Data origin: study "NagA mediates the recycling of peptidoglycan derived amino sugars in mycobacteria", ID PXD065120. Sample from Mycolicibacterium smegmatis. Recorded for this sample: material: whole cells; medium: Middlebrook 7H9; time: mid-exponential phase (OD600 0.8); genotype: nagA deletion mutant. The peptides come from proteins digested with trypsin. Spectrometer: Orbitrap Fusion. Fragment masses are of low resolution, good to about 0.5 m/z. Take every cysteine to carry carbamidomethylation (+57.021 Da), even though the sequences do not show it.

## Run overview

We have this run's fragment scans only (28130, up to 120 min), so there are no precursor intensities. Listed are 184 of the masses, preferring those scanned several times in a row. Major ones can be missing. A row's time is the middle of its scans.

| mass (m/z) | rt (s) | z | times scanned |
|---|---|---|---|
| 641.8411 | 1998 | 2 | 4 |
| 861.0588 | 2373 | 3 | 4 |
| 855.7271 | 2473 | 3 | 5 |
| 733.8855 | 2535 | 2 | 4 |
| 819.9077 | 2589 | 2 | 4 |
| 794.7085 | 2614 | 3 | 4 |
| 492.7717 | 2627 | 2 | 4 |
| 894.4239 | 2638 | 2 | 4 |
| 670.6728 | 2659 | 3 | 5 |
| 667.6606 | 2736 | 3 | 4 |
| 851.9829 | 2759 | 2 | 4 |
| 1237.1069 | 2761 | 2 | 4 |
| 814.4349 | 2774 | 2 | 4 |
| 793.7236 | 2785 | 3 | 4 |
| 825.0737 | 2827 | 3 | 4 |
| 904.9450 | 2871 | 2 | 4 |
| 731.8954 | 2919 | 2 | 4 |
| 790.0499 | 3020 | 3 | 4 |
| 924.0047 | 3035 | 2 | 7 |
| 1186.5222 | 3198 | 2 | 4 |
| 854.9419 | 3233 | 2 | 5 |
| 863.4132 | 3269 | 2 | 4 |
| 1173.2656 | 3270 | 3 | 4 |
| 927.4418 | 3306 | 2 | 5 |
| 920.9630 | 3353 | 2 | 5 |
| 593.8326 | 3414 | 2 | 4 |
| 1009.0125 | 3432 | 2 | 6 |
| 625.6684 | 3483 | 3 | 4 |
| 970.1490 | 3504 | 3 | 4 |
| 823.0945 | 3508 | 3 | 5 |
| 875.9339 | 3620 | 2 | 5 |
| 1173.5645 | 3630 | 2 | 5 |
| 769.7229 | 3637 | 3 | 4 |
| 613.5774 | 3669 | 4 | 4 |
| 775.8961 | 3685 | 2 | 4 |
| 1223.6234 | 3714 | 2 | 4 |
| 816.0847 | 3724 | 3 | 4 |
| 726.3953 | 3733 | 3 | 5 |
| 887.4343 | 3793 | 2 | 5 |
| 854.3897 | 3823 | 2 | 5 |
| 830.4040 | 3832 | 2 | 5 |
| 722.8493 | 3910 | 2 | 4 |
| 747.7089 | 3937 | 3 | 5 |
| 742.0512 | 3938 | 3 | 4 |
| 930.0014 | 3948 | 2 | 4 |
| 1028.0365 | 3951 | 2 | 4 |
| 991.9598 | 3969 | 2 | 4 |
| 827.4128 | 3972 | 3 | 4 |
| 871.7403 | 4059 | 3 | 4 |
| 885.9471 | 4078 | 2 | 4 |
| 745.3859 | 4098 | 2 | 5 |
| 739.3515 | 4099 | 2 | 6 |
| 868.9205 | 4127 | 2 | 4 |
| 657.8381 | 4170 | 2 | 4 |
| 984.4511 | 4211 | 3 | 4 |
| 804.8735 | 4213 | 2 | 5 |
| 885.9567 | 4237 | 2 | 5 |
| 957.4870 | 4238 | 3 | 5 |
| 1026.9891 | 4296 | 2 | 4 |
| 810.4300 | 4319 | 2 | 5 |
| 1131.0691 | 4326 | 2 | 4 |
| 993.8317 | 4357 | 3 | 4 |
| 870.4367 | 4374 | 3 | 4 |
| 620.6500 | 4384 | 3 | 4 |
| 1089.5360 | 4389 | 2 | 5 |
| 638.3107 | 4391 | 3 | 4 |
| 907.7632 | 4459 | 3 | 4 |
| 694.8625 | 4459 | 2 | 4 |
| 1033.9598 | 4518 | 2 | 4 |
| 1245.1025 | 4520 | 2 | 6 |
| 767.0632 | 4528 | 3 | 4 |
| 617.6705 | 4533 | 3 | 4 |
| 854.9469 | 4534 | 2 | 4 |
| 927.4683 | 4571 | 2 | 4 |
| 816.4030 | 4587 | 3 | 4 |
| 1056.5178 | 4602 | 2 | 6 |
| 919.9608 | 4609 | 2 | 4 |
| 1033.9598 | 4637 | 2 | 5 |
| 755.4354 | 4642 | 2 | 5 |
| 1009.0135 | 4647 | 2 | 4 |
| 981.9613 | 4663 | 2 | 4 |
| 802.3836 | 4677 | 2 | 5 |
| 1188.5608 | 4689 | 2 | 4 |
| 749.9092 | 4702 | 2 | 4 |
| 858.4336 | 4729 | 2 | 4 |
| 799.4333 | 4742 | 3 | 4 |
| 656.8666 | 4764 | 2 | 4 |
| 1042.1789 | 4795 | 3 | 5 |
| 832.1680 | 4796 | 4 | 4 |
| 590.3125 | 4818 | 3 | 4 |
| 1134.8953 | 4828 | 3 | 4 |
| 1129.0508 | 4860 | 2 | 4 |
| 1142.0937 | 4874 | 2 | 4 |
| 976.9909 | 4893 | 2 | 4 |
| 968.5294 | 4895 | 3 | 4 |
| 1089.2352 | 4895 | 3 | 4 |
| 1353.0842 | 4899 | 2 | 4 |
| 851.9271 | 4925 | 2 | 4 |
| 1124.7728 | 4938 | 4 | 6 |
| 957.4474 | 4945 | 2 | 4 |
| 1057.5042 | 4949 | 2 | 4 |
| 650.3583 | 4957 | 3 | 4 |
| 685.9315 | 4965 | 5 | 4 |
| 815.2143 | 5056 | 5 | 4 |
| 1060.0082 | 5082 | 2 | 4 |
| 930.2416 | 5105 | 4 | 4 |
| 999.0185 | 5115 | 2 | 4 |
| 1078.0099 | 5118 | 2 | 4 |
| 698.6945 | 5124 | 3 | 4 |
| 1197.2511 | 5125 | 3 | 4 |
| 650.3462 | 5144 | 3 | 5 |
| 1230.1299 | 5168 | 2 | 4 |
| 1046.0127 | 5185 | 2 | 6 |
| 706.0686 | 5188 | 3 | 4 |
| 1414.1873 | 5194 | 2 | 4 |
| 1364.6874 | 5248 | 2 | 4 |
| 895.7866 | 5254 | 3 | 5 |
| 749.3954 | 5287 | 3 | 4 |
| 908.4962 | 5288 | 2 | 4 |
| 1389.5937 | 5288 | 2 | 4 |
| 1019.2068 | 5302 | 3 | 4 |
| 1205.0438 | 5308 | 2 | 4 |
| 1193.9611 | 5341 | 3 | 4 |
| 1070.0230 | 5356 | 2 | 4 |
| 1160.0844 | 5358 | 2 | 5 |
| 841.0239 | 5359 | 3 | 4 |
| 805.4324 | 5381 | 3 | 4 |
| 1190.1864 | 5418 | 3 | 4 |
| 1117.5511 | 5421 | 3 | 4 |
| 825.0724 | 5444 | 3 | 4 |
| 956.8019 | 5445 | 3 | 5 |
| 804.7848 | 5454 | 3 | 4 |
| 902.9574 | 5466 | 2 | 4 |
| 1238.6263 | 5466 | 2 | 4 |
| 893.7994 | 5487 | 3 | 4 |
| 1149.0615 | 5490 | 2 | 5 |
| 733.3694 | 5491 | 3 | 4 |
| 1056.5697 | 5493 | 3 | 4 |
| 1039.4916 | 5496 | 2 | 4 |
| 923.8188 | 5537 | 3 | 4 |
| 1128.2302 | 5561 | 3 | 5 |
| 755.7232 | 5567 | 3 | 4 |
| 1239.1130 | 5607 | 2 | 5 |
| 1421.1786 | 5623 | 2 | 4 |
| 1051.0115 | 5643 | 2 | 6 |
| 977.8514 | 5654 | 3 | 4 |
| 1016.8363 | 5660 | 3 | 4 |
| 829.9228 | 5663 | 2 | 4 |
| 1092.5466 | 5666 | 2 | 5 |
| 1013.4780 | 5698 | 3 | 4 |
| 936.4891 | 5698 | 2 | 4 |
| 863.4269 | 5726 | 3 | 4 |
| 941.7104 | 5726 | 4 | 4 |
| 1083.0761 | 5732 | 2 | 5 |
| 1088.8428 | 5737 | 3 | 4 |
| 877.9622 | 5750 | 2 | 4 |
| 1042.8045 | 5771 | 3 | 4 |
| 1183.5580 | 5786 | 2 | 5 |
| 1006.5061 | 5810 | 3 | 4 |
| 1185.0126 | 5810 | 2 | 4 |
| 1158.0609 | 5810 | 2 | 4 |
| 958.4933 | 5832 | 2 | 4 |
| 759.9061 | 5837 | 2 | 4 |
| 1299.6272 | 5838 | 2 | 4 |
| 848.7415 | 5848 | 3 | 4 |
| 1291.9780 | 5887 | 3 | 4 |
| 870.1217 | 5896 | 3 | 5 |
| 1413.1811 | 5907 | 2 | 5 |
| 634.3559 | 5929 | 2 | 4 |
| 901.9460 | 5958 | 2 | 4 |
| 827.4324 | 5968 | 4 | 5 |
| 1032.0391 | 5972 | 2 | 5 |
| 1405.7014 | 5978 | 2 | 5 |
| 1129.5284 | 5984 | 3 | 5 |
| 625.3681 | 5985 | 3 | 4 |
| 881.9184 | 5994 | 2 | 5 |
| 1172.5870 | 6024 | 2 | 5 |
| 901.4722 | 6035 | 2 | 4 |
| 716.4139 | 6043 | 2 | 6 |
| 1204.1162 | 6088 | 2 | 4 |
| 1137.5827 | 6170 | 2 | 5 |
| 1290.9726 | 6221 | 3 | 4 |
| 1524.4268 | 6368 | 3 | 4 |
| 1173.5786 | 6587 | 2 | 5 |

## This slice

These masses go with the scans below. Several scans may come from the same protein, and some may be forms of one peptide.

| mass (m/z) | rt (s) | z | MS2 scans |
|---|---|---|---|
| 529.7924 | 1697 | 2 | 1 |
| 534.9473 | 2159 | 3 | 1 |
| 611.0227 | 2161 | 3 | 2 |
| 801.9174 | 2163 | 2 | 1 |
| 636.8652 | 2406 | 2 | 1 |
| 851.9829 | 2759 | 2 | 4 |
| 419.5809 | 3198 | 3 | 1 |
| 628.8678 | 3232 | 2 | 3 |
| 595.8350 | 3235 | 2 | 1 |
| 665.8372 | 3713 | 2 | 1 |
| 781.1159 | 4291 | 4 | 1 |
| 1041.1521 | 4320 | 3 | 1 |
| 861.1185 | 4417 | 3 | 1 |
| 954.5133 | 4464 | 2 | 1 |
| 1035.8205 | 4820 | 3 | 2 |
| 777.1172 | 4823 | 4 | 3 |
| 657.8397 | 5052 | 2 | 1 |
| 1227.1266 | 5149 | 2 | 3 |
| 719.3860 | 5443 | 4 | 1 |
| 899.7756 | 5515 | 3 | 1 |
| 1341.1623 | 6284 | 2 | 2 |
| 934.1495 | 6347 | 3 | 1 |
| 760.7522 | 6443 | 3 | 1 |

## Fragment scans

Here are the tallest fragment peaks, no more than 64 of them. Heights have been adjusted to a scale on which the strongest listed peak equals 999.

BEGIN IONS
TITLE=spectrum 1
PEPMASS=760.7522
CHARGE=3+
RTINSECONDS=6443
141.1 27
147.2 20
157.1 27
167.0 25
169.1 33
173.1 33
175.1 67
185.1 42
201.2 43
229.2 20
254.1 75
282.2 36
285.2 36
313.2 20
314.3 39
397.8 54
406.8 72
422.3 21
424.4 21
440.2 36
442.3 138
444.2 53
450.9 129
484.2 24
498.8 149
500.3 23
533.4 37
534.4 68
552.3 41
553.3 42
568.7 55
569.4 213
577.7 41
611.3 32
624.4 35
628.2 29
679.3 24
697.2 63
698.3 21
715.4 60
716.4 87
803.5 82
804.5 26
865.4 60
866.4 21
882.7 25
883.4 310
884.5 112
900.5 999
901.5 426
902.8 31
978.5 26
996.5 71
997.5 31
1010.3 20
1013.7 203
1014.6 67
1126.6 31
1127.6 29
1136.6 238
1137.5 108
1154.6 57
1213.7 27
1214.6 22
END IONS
Fragment assignments: 175.1: y1; 569.4: y5; 285.2: y5 2+; 716.4: y6; 803.5: y7; 900.5: y8; 450.9: y8 2+; 1013.7: y9; 1213.7: y11; 229.2: b2; 444.2: b5; 715.4: b8; 883.4: b10; 442.3: b10 2+; 996.5: b11; 498.8: b11 2+; 534.4: b12 2+; 1154.6: b13; 157.1: y1-H2O; 865.4: b10-H2O; 978.5: b11-H2O; 1136.6: b13-H2O; 804.5: y7 isotope; 866.4: b10-H2O isotope; 884.5: b10 isotope; 901.5: y8 isotope; 997.5: b11 isotope; 1014.6: y9 isotope; 1137.5: b13-H2O isotope; 1214.6: y11 isotope
Putative peptide: MPGGTPSSPALASILPSFPALLR - 0.98

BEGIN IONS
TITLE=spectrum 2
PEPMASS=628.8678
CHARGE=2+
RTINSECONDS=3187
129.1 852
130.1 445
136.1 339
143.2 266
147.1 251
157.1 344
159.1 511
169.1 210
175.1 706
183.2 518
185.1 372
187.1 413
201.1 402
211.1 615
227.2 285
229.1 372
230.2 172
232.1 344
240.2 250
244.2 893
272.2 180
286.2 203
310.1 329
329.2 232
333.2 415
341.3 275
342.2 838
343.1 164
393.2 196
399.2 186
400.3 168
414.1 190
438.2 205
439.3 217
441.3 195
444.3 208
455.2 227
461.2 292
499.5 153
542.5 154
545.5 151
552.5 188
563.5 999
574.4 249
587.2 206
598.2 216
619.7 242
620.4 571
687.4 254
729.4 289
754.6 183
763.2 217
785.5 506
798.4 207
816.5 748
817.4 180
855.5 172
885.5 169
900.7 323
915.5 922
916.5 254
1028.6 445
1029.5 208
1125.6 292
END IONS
Fragment assignments: 147.1: y1; 333.2: y3; 461.2: y4; 574.4: y5; 687.4: y6; 816.5: y7; 915.5: y8; 1028.6: y9; 1125.6: y10; 563.5: y10 2+; 229.1: b2; 342.2: b3; 441.3: b4; 129.1: y1-H2O; 444.3: y4-NH3; 211.1: b2-H2O; 201.1: a2; 817.4: y7 isotope; 916.5: y8 isotope; 1029.5: y9 isotope
Putative peptide: MPLVEIIKGEK - 0.99

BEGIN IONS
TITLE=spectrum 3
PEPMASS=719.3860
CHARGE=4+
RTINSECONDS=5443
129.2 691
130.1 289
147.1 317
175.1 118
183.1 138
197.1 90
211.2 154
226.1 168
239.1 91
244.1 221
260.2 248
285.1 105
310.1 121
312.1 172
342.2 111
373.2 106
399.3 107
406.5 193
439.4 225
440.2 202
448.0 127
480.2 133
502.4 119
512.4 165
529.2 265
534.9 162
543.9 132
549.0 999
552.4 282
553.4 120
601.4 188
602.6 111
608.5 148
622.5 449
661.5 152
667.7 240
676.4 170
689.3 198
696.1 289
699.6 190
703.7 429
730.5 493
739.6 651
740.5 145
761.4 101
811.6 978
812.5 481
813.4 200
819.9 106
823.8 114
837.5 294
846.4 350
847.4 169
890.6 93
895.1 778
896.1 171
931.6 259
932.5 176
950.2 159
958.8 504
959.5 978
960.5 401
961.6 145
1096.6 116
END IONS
Fragment assignments: 147.1: y1; 260.2: y2; 373.2: y3; 502.4: y4; 601.4: y5; 811.6: y7; 406.5: y7 2+; 543.9: y9 2+; 699.6: y12 2+; 285.1: b2; 529.2: b4; 676.4: b5; 846.4: b7; 959.5: b8; 1096.6: b9; 549.0: b9 2+; 622.5: b10 2+; 739.6: b12 2+; 837.5: b14 2+; 895.1: b15 2+; 730.5: b12-H2O 2+; 761.4: a6; 129.2: a1 or y1-H2O; 696.1: b11 2+ or y18 3+; 812.5: y7 isotope; 847.4: b7 isotope; 960.5: b8 isotope
Putative peptide: RQEDFIGIHFFSPVDKM(+15.99)PLVEIIK - 0.99

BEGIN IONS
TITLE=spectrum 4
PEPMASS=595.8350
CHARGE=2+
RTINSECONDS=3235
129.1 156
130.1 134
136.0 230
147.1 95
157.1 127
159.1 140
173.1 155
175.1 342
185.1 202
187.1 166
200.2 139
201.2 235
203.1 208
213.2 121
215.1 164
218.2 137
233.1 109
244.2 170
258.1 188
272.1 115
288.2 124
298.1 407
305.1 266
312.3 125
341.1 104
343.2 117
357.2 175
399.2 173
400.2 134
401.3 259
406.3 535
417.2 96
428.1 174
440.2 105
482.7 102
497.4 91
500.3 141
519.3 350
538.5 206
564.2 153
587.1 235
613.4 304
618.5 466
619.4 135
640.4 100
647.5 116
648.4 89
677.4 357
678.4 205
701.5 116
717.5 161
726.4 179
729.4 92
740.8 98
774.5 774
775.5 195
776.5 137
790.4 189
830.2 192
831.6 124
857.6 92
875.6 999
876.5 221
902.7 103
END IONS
Fragment assignments: 147.1: y1; 218.2: y2; 305.1: y3; 406.3: y4; 519.3: y5; 618.5: y6; 717.5: y7; 774.5: y8; 875.6: y9; 538.5: y11 2+; 203.1: b2; 417.2: b4; 129.1: y1-H2O; 200.2: y2-H2O; 857.6: y9-H2O; 185.1: b2-H2O; 399.2: b4-H2O; 175.1: a2; 288.2: a3 or y3-NH3; 587.1: parent-H2O 2+; 619.4: y6 isotope; 775.5: y8 isotope; 876.5: y9 isotope
Putative peptide: DSITGVVITSAK - 0.99

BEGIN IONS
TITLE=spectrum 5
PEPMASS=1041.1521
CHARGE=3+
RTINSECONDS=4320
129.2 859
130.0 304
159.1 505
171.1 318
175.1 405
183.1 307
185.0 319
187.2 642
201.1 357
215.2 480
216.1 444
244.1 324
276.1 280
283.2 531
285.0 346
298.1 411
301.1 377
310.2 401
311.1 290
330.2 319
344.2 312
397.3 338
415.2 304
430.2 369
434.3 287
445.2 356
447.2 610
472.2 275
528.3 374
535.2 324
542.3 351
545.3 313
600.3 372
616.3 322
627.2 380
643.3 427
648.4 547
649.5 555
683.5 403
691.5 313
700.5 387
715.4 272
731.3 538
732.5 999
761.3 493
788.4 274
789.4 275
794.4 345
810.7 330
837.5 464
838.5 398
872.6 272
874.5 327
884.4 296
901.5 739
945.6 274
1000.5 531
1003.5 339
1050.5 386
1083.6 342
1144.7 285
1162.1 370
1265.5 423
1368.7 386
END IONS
Fragment assignments: 310.2: y2; 447.2: y3; 837.5: y6; 1050.5: y8; 1265.5: y11; 732.5: y13 2+; 430.2: b3; 545.3: b4; 616.3: b5; 731.3: b6; 788.4: b7; 901.5: b8; 1000.5: b9; 129.2: y1-H2O; 945.6: y17-H2O 2+; 884.4: b8-NH3; 1083.6: b10-H2O; 159.1: imm(W)
Putative peptide: WDKDADGIVTLTLDDPTGSANVM(+15.99)NEHYK - 0.99

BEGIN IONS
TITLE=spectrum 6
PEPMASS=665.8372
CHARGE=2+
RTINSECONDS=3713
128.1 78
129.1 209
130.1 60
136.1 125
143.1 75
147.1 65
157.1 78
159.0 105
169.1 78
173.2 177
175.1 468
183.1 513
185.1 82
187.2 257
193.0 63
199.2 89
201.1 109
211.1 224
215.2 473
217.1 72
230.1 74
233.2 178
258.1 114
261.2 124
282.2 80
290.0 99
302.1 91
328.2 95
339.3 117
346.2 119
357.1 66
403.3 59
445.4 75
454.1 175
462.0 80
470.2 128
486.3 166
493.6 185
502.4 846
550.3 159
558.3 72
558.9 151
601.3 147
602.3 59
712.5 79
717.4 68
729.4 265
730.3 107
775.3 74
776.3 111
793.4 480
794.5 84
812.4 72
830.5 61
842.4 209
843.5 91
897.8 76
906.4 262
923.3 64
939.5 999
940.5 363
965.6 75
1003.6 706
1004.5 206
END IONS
Fragment assignments: 175.1: y1; 403.3: y3; 550.3: y4; 793.4: y6; 906.4: y7; 1003.6: y8; 502.4: y8 2+; 558.9: y9 2+; 215.2: b2; 328.2: b3; 157.1: y1-H2O; 775.3: y6-H2O; 776.3: y6-NH3; 187.2: a2; 794.5: y6 isotope; 1004.5: y8 isotope
Putative peptide: VDIPLQDM(+15.99)IDR - 0.99

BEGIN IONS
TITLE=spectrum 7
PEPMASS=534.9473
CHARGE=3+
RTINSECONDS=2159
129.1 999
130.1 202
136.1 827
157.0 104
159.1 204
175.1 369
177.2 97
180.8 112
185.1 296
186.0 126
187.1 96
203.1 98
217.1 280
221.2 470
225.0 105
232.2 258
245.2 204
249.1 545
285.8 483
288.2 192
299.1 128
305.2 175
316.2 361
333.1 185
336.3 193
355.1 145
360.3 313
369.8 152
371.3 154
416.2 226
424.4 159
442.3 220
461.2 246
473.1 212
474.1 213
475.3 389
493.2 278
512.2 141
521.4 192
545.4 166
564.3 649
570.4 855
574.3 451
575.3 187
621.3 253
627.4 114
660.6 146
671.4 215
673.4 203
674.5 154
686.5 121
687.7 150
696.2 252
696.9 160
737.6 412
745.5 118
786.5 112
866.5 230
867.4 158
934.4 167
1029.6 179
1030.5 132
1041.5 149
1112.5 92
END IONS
Fragment assignments: 175.1: y1; 360.3: y3; 180.8: y3 2+; 475.3: y4; 745.5: y13 2+; 574.3: y5 or b6; 737.6: y6 or b7; 866.5: y7 or b8; 1029.6: y8 or b9; 136.1: imm(Y)
Putative peptide: LKGAGFYEYVDGKR - 0.99

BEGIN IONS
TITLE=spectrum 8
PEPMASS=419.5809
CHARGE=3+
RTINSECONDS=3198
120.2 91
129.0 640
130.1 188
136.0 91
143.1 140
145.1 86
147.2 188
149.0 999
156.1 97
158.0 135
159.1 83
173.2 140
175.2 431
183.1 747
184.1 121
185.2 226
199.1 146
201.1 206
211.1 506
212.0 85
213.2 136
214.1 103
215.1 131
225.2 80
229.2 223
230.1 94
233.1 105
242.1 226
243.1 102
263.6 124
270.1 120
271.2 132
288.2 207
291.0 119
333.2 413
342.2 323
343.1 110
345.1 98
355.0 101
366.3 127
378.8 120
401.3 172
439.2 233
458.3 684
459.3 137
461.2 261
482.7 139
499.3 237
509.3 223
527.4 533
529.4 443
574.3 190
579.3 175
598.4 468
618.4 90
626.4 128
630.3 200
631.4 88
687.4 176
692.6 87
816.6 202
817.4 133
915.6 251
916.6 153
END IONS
The same neutral mass as scan 2, at another charge and at about the same time. Shared peaks include scan 2's b2, y1, y3, y4, y6, y7 and y8.
Fragment assignments: 147.2: y1; 333.2: y3; 461.2: y4; 687.4: y6; 816.6: y7; 915.6: y8; 458.3: y8 2+; 229.2: b2; 211.1: b2-H2O; 342.2: b3 or b6 2+; 817.4: y7 isotope; 916.6: y8 isotope
Putative peptide: MPLVEIIKGEK - 0.99

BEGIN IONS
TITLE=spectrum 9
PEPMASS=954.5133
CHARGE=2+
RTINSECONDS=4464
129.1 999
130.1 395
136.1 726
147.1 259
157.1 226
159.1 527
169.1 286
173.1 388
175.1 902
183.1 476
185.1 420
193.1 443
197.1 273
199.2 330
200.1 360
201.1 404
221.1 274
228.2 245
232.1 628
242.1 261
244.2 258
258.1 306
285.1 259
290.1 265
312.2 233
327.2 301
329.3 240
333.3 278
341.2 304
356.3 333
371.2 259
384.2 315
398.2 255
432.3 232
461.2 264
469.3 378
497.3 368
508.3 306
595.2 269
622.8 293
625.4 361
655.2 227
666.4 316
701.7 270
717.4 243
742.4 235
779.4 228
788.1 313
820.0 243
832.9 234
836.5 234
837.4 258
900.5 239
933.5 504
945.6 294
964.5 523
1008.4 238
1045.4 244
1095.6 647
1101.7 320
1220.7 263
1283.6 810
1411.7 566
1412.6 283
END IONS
Fragment assignments: 175.1: y1; 333.3: y3; 432.3: y4; 595.2: y5; 666.4: y6; 779.4: y7; 836.5: y8; 964.5: y10; 1095.6: y11; 1283.6: y13; 1411.7: y15; 228.2: b2; 285.1: b3; 384.2: b4; 497.3: b5; 625.4: b7; 157.1: y1-H2O; 200.1: a2; 469.3: a5; 945.6: parent-H2O 2+; 136.1: imm(Y); 1412.6: y15 isotope
Putative peptide: KVGVLGAGMMGAGIAYVSAR - 0.99

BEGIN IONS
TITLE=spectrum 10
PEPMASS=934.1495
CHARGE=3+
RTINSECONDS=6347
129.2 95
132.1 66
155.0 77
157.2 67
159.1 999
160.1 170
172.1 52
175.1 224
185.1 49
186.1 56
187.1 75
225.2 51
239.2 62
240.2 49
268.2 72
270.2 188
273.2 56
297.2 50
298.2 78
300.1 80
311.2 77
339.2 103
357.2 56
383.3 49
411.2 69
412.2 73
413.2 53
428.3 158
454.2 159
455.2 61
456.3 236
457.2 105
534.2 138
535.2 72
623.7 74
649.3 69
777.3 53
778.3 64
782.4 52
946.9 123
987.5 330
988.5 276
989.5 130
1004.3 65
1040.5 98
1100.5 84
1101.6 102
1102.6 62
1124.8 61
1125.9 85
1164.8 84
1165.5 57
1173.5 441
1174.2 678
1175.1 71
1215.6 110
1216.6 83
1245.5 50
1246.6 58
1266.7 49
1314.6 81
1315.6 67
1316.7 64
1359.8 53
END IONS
Fragment assignments: 175.1: y1; 534.2: y4; 649.3: y5; 777.3: y6; 987.5: y8; 1100.5: y9; 1215.6: y10; 1314.6: y11; 1124.8: y21 2+; 1173.5: y22 2+; 270.2: b3; 456.3: b4; 273.2: y2-NH3; 129.2: a2; 428.3: a4; 946.9: y17 2+ or b19-H2O 2+; 159.1: imm(W); 1216.6: y10 isotope; 1315.6: y11 isotope
Putative peptide: VGLWPGLADTFGSGKVDIPLQDMIDR - 0.99

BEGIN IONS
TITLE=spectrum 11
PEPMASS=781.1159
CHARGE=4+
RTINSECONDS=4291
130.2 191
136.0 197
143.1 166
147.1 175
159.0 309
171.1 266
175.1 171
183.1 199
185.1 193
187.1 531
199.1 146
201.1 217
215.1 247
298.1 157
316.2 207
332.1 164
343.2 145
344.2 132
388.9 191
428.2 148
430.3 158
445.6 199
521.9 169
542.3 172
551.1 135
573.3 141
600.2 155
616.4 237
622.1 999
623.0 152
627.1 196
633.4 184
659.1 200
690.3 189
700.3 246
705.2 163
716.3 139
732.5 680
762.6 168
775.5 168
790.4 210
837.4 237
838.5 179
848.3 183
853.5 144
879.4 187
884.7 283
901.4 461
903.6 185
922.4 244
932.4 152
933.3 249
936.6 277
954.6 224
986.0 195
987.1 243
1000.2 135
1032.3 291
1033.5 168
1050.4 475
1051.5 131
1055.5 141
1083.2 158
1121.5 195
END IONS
The same neutral mass as scan 5, in a different charge state and at about the same time. The peaks in common include scan 5's b3, b5, b8, y6, y8 and y13 2+.
Fragment assignments: 147.1: y1; 690.3: y5; 837.4: y6; 936.6: y7; 1050.4: y8; 1121.5: y9; 633.4: y11 2+; 732.5: y13 2+; 954.6: y17 2+; 430.3: b3; 616.4: b5; 901.4: b8; 136.0: imm(Y); 159.0: imm(W); 1051.5: y8 isotope
Putative peptide: WDKDADGIVTLTLDDPTGSANVM(+15.99)NEHYK - 0.99

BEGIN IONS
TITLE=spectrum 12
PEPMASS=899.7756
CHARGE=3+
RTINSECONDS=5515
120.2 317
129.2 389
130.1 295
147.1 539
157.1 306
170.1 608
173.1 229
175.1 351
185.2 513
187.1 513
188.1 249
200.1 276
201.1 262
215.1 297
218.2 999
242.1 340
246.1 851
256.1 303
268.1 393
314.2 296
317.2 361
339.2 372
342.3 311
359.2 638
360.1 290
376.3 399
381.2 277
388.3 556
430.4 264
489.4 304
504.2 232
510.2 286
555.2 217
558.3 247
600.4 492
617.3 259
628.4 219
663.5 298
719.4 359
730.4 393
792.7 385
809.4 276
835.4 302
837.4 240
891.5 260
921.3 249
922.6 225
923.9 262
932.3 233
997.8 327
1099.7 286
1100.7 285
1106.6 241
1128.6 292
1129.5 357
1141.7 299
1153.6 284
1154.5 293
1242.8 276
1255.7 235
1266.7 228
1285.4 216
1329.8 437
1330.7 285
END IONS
Fragment assignments: 147.1: y1; 218.2: y2; 388.3: y4; 600.4: y6; 1128.6: y12; 809.4: y16 2+; 923.9: y18 2+; 246.1: b2; 359.2: b3; 558.3: b5; 129.2: y1-H2O; 200.1: y2-H2O; 314.2: y3-NH3; 835.4: b7-NH3; 120.2: imm(F)
Putative peptide: NMIQAFFLDM(+15.99)QTINGGGSRPDGIAK - 0.90

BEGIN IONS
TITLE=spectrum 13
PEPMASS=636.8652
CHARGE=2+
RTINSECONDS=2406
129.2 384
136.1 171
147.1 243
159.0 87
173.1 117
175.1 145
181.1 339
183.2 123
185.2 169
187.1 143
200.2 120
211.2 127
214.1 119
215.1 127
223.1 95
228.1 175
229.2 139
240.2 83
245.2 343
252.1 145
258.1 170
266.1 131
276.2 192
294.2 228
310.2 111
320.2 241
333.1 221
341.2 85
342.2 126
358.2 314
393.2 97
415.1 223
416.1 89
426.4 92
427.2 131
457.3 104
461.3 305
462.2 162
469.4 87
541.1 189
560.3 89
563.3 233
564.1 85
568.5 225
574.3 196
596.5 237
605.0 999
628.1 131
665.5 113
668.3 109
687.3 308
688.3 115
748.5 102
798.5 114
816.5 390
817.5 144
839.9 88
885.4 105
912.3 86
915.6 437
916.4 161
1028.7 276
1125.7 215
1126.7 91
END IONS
Against scan 2, the neutral mass is about 15.99 Da heavier. The peaks in common include scan 2's y3, y4, y5, y6, y7, y8, y9 and y10. Shifted by that mass: that scan's b2 to 245.2, b3 to 358.2, b4 to 457.3.
Fragment assignments: 147.1: y1; 276.2: y2; 333.1: y3; 461.3: y4; 574.3: y5; 687.3: y6; 816.5: y7; 915.6: y8; 1028.7: y9; 1125.7: y10; 245.2: b2; 358.2: b3; 457.3: b4; 129.2: y1-H2O; 258.1: y2-H2O; 628.1: parent-H2O 2+; 688.3: y6 isotope; 817.5: y7 isotope; 916.4: y8 isotope
Putative peptide: M(+15.99)PLVEIIKGEK - 0.99

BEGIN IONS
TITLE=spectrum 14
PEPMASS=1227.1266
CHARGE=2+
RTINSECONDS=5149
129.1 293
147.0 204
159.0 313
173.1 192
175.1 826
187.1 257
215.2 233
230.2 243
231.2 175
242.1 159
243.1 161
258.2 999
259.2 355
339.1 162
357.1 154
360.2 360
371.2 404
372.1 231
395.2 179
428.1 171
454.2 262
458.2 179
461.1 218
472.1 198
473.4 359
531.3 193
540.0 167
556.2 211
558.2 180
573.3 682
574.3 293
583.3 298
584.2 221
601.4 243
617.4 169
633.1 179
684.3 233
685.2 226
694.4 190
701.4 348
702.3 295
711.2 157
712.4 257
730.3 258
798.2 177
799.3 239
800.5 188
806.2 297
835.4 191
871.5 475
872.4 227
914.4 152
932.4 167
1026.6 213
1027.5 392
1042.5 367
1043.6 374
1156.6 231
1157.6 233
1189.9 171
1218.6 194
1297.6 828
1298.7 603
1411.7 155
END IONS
Fragment assignments: 175.1: y1; 573.3: y4; 701.4: y5; 800.5: y6; 871.5: y7; 1297.6: y11; 1411.7: y12; 806.2: y14 2+; 258.2: b2; 371.2: b3; 601.4: b5; 730.3: b6; 1042.5: b9; 1156.6: b10; 458.2: y3-H2O; 556.2: y4-NH3; 684.3: y5-NH3; 454.2: b4-H2O; 583.3: b5-H2O; 712.4: b6-H2O; 230.2: a2; 159.0: imm(W); 574.3: y4 isotope; 872.4: y7 isotope; 1298.7: y11 isotope
Putative peptide: AWITEELKANPETVAVQPWDR - 0.99

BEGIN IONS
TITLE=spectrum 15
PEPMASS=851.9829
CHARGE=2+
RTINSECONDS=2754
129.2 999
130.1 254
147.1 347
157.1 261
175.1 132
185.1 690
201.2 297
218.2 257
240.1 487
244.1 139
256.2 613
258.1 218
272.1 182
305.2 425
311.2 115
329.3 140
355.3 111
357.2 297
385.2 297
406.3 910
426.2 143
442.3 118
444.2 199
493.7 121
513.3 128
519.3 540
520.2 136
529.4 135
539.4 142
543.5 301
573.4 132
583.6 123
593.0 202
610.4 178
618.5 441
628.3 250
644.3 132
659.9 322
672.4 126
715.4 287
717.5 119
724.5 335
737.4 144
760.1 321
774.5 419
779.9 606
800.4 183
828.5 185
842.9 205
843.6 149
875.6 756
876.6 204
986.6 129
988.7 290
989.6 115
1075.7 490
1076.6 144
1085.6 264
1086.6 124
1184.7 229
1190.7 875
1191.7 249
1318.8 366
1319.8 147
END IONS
Relative to scan 4, this peptide measures about 512.30 Da heavier. Shared peaks include that scan's y2, y3, y4, y5, y6, y7, y8 and y9. Moved by the same mass: scan 4's b2 to 715.4 (b7 here).
Fragment assignments: 147.1: y1; 218.2: y2; 305.2: y3; 406.3: y4; 519.3: y5; 618.5: y6; 717.5: y7; 774.5: y8; 875.6: y9; 988.7: y10; 1075.7: y11; 1190.7: y12; 1318.8: y13; 659.9: y13 2+; 724.5: y14 2+; 760.1: y15 2+; 185.1: b2; 256.2: b3; 385.2: b4; 513.3: b5; 628.3: b6; 715.4: b7; 828.5: b8; 986.6: b10; 1085.6: b11; 543.5: b11 2+; 1184.7: b12; 593.0: b12 2+; 129.2: y1-H2O; 201.2: y2-NH3; 610.4: b6-H2O; 157.1: a2; 357.2: a4; 800.4: a8; 842.9: parent-H2O 2+; 520.2: y5 isotope; 876.6: y9 isotope; 989.6: y10 isotope; 1076.6: y11 isotope; 1086.6: b11 isotope; 1191.7: y12 isotope; 1319.8: y13 isotope
Putative peptide: LAAEKDSITGVVITSAK - 0.99

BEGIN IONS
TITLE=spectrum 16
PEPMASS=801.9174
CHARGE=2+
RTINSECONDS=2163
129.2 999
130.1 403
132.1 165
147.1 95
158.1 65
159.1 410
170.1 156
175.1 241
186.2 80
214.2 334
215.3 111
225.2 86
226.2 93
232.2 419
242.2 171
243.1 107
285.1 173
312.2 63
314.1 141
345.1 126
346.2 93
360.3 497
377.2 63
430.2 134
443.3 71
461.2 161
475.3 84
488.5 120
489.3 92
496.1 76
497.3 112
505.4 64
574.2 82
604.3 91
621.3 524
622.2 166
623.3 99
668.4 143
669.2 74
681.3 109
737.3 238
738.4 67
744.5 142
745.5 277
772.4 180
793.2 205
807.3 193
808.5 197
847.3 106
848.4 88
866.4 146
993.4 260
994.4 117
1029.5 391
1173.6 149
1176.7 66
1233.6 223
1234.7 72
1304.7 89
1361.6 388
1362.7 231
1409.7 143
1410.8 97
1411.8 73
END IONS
Same neutral mass as scan 7, in a different charge state and at about the same time. Recurring here: that scan's y1, y3, y4 and y13 2+.
Fragment assignments: 175.1: y1; 360.3: y3; 475.3: y4; 1029.5: y8; 1176.7: y9; 1233.6: y10; 1304.7: y11; 1361.6: y12; 681.3: y12 2+; 745.5: y13 2+; 242.2: b2; 158.1: y1-NH3; 285.1: y2-H2O; 225.2: b2-NH3; 214.2: a2; 574.2: y5 or b6; 737.3: y6 or b7; 866.4: y7 or b8; 793.2: parent-H2O 2+; 1234.7: y10 isotope; 1362.7: y12 isotope
Putative peptide: LKGAGFYEYVDGKR - 0.99

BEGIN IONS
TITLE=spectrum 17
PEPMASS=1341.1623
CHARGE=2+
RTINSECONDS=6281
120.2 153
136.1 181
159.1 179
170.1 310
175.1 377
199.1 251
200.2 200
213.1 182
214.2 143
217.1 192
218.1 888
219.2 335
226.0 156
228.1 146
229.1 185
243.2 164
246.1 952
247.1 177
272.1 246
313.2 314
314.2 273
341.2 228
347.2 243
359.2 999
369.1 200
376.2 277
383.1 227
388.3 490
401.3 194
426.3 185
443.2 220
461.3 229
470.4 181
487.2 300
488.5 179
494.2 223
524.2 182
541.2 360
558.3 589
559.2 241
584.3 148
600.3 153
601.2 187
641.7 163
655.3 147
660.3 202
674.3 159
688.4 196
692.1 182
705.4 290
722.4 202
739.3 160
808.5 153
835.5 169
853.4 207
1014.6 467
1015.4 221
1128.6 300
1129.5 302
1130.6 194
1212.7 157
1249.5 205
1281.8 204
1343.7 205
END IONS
Relative to scan 12, the neutral mass is about 15.99 Da lighter. Shared peaks include that scan's b2, b3, b5, y4, y6 and y12.
Fragment assignments: 388.3: y4; 600.3: y6; 1014.6: y11; 1128.6: y12; 246.1: b2; 359.2: b3; 487.2: b4; 558.3: b5; 705.4: b6; 313.2: y3-H2O; 228.1: b2-H2O; 229.1: b2-NH3; 341.2: b3-H2O; 541.2: b5-NH3; 688.4: b6-NH3; 835.5: b7-NH3; 218.1: y2 or a2; 120.2: imm(F); 559.2: b5 isotope; 1015.4: y11 isotope
Putative peptide: NMIQAFFLDMQTINGGGSRPDGIAK - 0.90

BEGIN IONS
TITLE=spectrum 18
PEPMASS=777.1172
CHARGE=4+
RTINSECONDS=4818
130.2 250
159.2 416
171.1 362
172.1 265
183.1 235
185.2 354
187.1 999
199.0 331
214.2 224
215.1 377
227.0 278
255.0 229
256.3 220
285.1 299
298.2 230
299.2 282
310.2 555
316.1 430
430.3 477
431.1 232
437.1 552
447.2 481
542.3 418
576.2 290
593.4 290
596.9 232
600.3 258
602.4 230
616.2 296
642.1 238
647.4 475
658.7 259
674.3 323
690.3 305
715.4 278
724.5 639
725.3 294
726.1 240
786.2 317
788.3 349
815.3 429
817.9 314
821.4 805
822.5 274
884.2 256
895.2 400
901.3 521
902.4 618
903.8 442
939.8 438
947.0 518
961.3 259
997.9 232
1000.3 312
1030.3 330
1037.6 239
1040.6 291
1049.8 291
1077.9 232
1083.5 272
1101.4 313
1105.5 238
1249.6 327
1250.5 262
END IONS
Against scan 5, this peptide measures about 15.99 Da lighter. The peaks in common include scan 5's b3, b5, b7, b8, y2 and y3. Shifted by that mass, divided by the ion's charge: that scan's y6 to 821.4, y11 to 1249.6, y13 2+ to 724.5.
Fragment assignments: 310.2: y2; 447.2: y3; 576.2: y4; 690.3: y5; 821.4: y6; 1105.5: y9; 596.9: y10 2+; 1249.6: y11; 724.5: y13 2+; 430.3: b3; 616.2: b5; 788.3: b7; 901.3: b8; 1101.4: b10; 658.7: b12 2+; 130.2: y1-NH3; 1083.5: b10-H2O; 159.2: imm(W); 822.5: y6 isotope; 1250.5: y11 isotope
Putative peptide: WDKDADGIVTLTLDDPTGSANVMNEHYK - 0.99

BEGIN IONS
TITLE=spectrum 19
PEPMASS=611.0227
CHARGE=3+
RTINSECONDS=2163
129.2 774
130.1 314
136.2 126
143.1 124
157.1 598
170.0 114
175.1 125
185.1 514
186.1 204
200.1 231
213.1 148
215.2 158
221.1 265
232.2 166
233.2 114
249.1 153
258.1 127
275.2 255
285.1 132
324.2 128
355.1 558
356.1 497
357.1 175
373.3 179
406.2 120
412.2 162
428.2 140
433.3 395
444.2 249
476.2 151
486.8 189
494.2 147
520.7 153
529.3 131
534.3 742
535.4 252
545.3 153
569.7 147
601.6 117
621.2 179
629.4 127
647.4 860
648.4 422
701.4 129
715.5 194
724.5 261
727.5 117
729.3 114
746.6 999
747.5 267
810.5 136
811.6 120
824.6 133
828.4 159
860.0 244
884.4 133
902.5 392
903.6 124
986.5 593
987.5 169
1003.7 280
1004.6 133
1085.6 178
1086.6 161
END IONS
Against scan 15, this peptide measures about 128.10 Da heavier. Recurring here: scan 15's b2, b8, b10 and b11. Shifted by that mass: that scan's y1 to 275.2 (y2 here), y3 to 433.3 (y4 here), y4 to 534.3 (y5 here), y5 to 647.4 (y6 here), y6 to 746.6 (y7 here).
Fragment assignments: 275.2: y2; 433.3: y4; 534.3: y5; 647.4: y6; 746.6: y7; 902.5: y9; 1003.7: y10; 860.0: y17 2+; 185.1: b2; 828.4: b8; 986.5: b10; 1085.6: b11; 129.2: y1-H2O; 629.4: y6-H2O; 810.5: b8-H2O; 157.1: a2; 535.4: y5 isotope; 648.4: y6 isotope; 747.5: y7 isotope; 903.6: y9 isotope; 987.5: b10 isotope; 1004.6: y10 isotope
Putative peptide: LAAEKDSITGVVITSAKK - 0.99

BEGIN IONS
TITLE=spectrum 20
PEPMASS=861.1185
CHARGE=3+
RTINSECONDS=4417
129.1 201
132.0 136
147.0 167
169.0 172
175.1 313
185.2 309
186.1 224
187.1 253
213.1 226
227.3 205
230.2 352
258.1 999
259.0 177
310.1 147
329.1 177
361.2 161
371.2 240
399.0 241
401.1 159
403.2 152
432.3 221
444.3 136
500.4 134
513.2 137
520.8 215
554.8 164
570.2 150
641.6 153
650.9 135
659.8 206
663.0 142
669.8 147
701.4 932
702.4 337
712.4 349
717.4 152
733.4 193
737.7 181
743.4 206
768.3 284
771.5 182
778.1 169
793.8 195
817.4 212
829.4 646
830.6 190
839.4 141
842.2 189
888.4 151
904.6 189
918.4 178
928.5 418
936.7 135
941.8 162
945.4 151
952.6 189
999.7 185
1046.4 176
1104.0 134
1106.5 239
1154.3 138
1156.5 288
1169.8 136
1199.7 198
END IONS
Compared with scan 14, this peptide measures about 128.10 Da heavier. Recurring here: scan 14's b2, b3 and b10. Moved by the same mass: that scan's y4 to 701.4 (y5 here), y5 to 829.4 (y6 here), y6 to 928.5 (y7 here).
Fragment assignments: 147.0: y1; 701.4: y5; 829.4: y6; 928.5: y7; 500.4: y8 2+; 1199.7: y10; 258.1: b2; 371.2: b3; 1156.5: b10; 129.1: y1-H2O; 712.4: b6-H2O; 733.4: b13-H2O 2+; 230.2: a2; 702.4: y5 isotope
Putative peptide: AWITEELKANPETVAVQPWDRK - 0.90

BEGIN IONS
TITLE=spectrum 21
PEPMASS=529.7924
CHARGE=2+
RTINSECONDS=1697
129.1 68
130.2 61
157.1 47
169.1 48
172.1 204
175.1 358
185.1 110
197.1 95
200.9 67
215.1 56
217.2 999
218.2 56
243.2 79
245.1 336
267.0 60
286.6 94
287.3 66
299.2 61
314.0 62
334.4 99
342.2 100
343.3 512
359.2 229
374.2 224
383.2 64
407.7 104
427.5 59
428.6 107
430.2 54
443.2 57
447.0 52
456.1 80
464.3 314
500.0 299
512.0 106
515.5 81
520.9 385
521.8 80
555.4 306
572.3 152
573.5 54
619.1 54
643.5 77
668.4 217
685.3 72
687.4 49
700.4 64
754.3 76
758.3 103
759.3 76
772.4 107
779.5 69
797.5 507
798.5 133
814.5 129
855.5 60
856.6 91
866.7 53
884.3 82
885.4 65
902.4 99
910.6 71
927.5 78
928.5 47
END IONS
Fragment assignments: 175.1: y1; 359.2: y3; 515.5: y4; 572.3: y5; 286.6: y5 2+; 343.3: y6 2+; 814.5: y7; 407.7: y7 2+; 927.5: y8; 464.3: y8 2+; 245.1: b2; 374.2: b3; 700.4: b6; 797.5: b7; 884.3: b8; 157.1: y1-H2O; 342.2: y3-NH3; 668.4: y6-NH3; 334.4: y6-H2O 2+; 910.6: y8-NH3; 779.5: b7-H2O; 217.2: a2; 520.9: parent-H2O 2+; 573.5: y5 isotope; 798.5: b7 isotope; 928.5: y8 isotope
Putative peptide: MIEIGRPSR - 0.99

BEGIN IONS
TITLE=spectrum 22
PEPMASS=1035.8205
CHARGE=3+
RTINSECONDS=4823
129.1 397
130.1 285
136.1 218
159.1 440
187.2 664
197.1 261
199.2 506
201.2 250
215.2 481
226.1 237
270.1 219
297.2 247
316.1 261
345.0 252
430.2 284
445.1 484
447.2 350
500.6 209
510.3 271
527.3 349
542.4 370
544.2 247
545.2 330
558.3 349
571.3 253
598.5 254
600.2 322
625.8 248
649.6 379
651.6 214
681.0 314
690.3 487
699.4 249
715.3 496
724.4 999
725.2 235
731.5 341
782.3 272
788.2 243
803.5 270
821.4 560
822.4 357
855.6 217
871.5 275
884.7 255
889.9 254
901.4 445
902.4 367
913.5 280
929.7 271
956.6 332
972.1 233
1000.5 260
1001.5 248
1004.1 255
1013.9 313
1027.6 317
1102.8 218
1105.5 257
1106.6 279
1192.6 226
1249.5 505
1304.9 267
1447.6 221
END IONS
Same neutral mass as scan 18, at another charge and at about the same time. Recurring here: scan 18's b7, b8, y3, y5, y6, y9, y11 and y13 2+.
Fragment assignments: 447.2: y3; 690.3: y5; 821.4: y6; 1105.5: y9; 1192.6: y10; 1249.5: y11; 1447.6: y13; 724.4: y13 2+; 782.3: y14 2+; 430.2: b3; 545.2: b4; 788.2: b7; 901.4: b8; 1000.5: b9; 715.3: b13 2+; 129.1: y1-H2O; 527.3: b4-H2O; 1027.6: b20-H2O 2+; 136.1: imm(Y); 159.1: imm(W); 822.4: y6 isotope
Putative peptide: WDKDADGIVTLTLDDPTGSANVMNEHYK - 0.99

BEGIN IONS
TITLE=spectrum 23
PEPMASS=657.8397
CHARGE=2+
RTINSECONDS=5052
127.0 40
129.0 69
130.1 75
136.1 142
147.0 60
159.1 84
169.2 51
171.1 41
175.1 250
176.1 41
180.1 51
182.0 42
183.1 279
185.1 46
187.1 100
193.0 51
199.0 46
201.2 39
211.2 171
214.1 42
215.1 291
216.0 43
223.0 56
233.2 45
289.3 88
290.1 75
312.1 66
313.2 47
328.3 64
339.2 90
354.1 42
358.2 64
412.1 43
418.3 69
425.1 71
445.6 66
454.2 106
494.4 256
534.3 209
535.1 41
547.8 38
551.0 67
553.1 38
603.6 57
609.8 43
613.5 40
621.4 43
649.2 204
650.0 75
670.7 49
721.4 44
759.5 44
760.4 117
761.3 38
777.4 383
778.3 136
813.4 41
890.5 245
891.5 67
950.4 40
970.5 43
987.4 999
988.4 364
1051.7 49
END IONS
Compared with scan 6, the neutral mass is about 16.00 Da lighter. Shared peaks include scan 6's b2, b3 and y1. Moved by the same mass, divided by the ion's charge: scan 6's y4 to 534.3, y6 to 777.4, y7 to 890.5, y8 to 987.4, y8 2+ to 494.4.
Fragment assignments: 175.1: y1; 290.1: y2; 534.3: y4; 777.4: y6; 890.5: y7; 987.4: y8; 494.4: y8 2+; 215.1: b2; 328.3: b3; 760.4: y6-NH3; 970.5: y8-NH3; 187.1: a2; 535.1: y4 isotope; 761.3: y6-NH3 isotope; 778.3: y6 isotope; 891.5: y7 isotope; 988.4: y8 isotope
Putative peptide: VDIPLQDMIDR - 0.99

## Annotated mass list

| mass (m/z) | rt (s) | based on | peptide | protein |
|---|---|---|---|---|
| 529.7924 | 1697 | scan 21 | MIEIGRPSR | 3-hydroxyacyl-CoA dehydrogenase (A0R465) |
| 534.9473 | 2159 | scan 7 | LKGAGFYEYVDGKR | 3-hydroxyacyl-CoA dehydrogenase (A0R465) |
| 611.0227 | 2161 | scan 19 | LAAEKDSITGVVITSAKK | 3-hydroxyacyl-CoA dehydrogenase (A0R465) |
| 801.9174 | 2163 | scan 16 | LKGAGFYEYVDGKR | 3-hydroxyacyl-CoA dehydrogenase (A0R465) |
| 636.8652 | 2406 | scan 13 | M(+15.99)PLVEIIKGEK | 3-hydroxyacyl-CoA dehydrogenase (A0R465) |
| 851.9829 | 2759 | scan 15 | LAAEKDSITGVVITSAK | 3-hydroxyacyl-CoA dehydrogenase (A0R465) |
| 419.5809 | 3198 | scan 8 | MPLVEIIKGEK | 3-hydroxyacyl-CoA dehydrogenase (A0R465) |
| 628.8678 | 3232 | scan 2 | MPLVEIIKGEK | 3-hydroxyacyl-CoA dehydrogenase (A0R465) |
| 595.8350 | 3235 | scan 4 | DSITGVVITSAK | 3-hydroxyacyl-CoA dehydrogenase (A0R465) |
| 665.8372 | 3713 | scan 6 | VDIPLQDM(+15.99)IDR | 3-hydroxyacyl-CoA dehydrogenase (A0R465) |
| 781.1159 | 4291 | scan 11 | WDKDADGIVTLTLDDPTGSANVM(+15.99)NEHYK | 3-hydroxyacyl-CoA dehydrogenase (A0R465) |
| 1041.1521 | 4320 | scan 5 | WDKDADGIVTLTLDDPTGSANVM(+15.99)NEHYK | 3-hydroxyacyl-CoA dehydrogenase (A0R465) |
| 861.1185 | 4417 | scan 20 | AWITEELKANPETVAVQPWDRK | 3-hydroxyacyl-CoA dehydrogenase (A0R465) |
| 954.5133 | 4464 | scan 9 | KVGVLGAGMMGAGIAYVSAR | 3-hydroxyacyl-CoA dehydrogenase (A0R465) |
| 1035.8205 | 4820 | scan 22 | WDKDADGIVTLTLDDPTGSANVMNEHYK | 3-hydroxyacyl-CoA dehydrogenase (A0R465) |
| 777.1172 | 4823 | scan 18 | WDKDADGIVTLTLDDPTGSANVMNEHYK | 3-hydroxyacyl-CoA dehydrogenase (A0R465) |
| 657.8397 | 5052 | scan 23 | VDIPLQDMIDR | 3-hydroxyacyl-CoA dehydrogenase (A0R465) |
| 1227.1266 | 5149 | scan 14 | AWITEELKANPETVAVQPWDR | 3-hydroxyacyl-CoA dehydrogenase (A0R465) |
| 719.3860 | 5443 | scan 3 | RQEDFIGIHFFSPVDKM(+15.99)PLVEIIK | 3-hydroxyacyl-CoA dehydrogenase (A0R465) |
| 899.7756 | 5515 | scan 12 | NMIQAFFLDM(+15.99)QTINGGGSRPDGIAK | 3-hydroxyacyl-CoA dehydrogenase (A0R465) |
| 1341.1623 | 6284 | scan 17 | NMIQAFFLDMQTINGGGSRPDGIAK | 3-hydroxyacyl-CoA dehydrogenase (A0R465) |
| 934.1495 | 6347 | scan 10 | VGLWPGLADTFGSGKVDIPLQDMIDR | 3-hydroxyacyl-CoA dehydrogenase (A0R465) |
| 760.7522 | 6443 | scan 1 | MPGGTPSSPALASILPSFPALLR | 3-hydroxyacyl-CoA dehydrogenase (A0R465) |

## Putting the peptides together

- Scans 1, 2, 3, 4, 5, 6, 7, 8, 9, 10, 11, 12, 13, 14, 15, 16, 17, 18, 19, 20, 21, 22 and 23: 15 peptides of 3-hydroxyacyl-CoA dehydrogenase (MSMEG_5720, A0R465). These scans cover residues 8-35, 45-62, 203-224, 228-250, 298-322, 327-346, 454-480 and 590-638 of its 720 residues.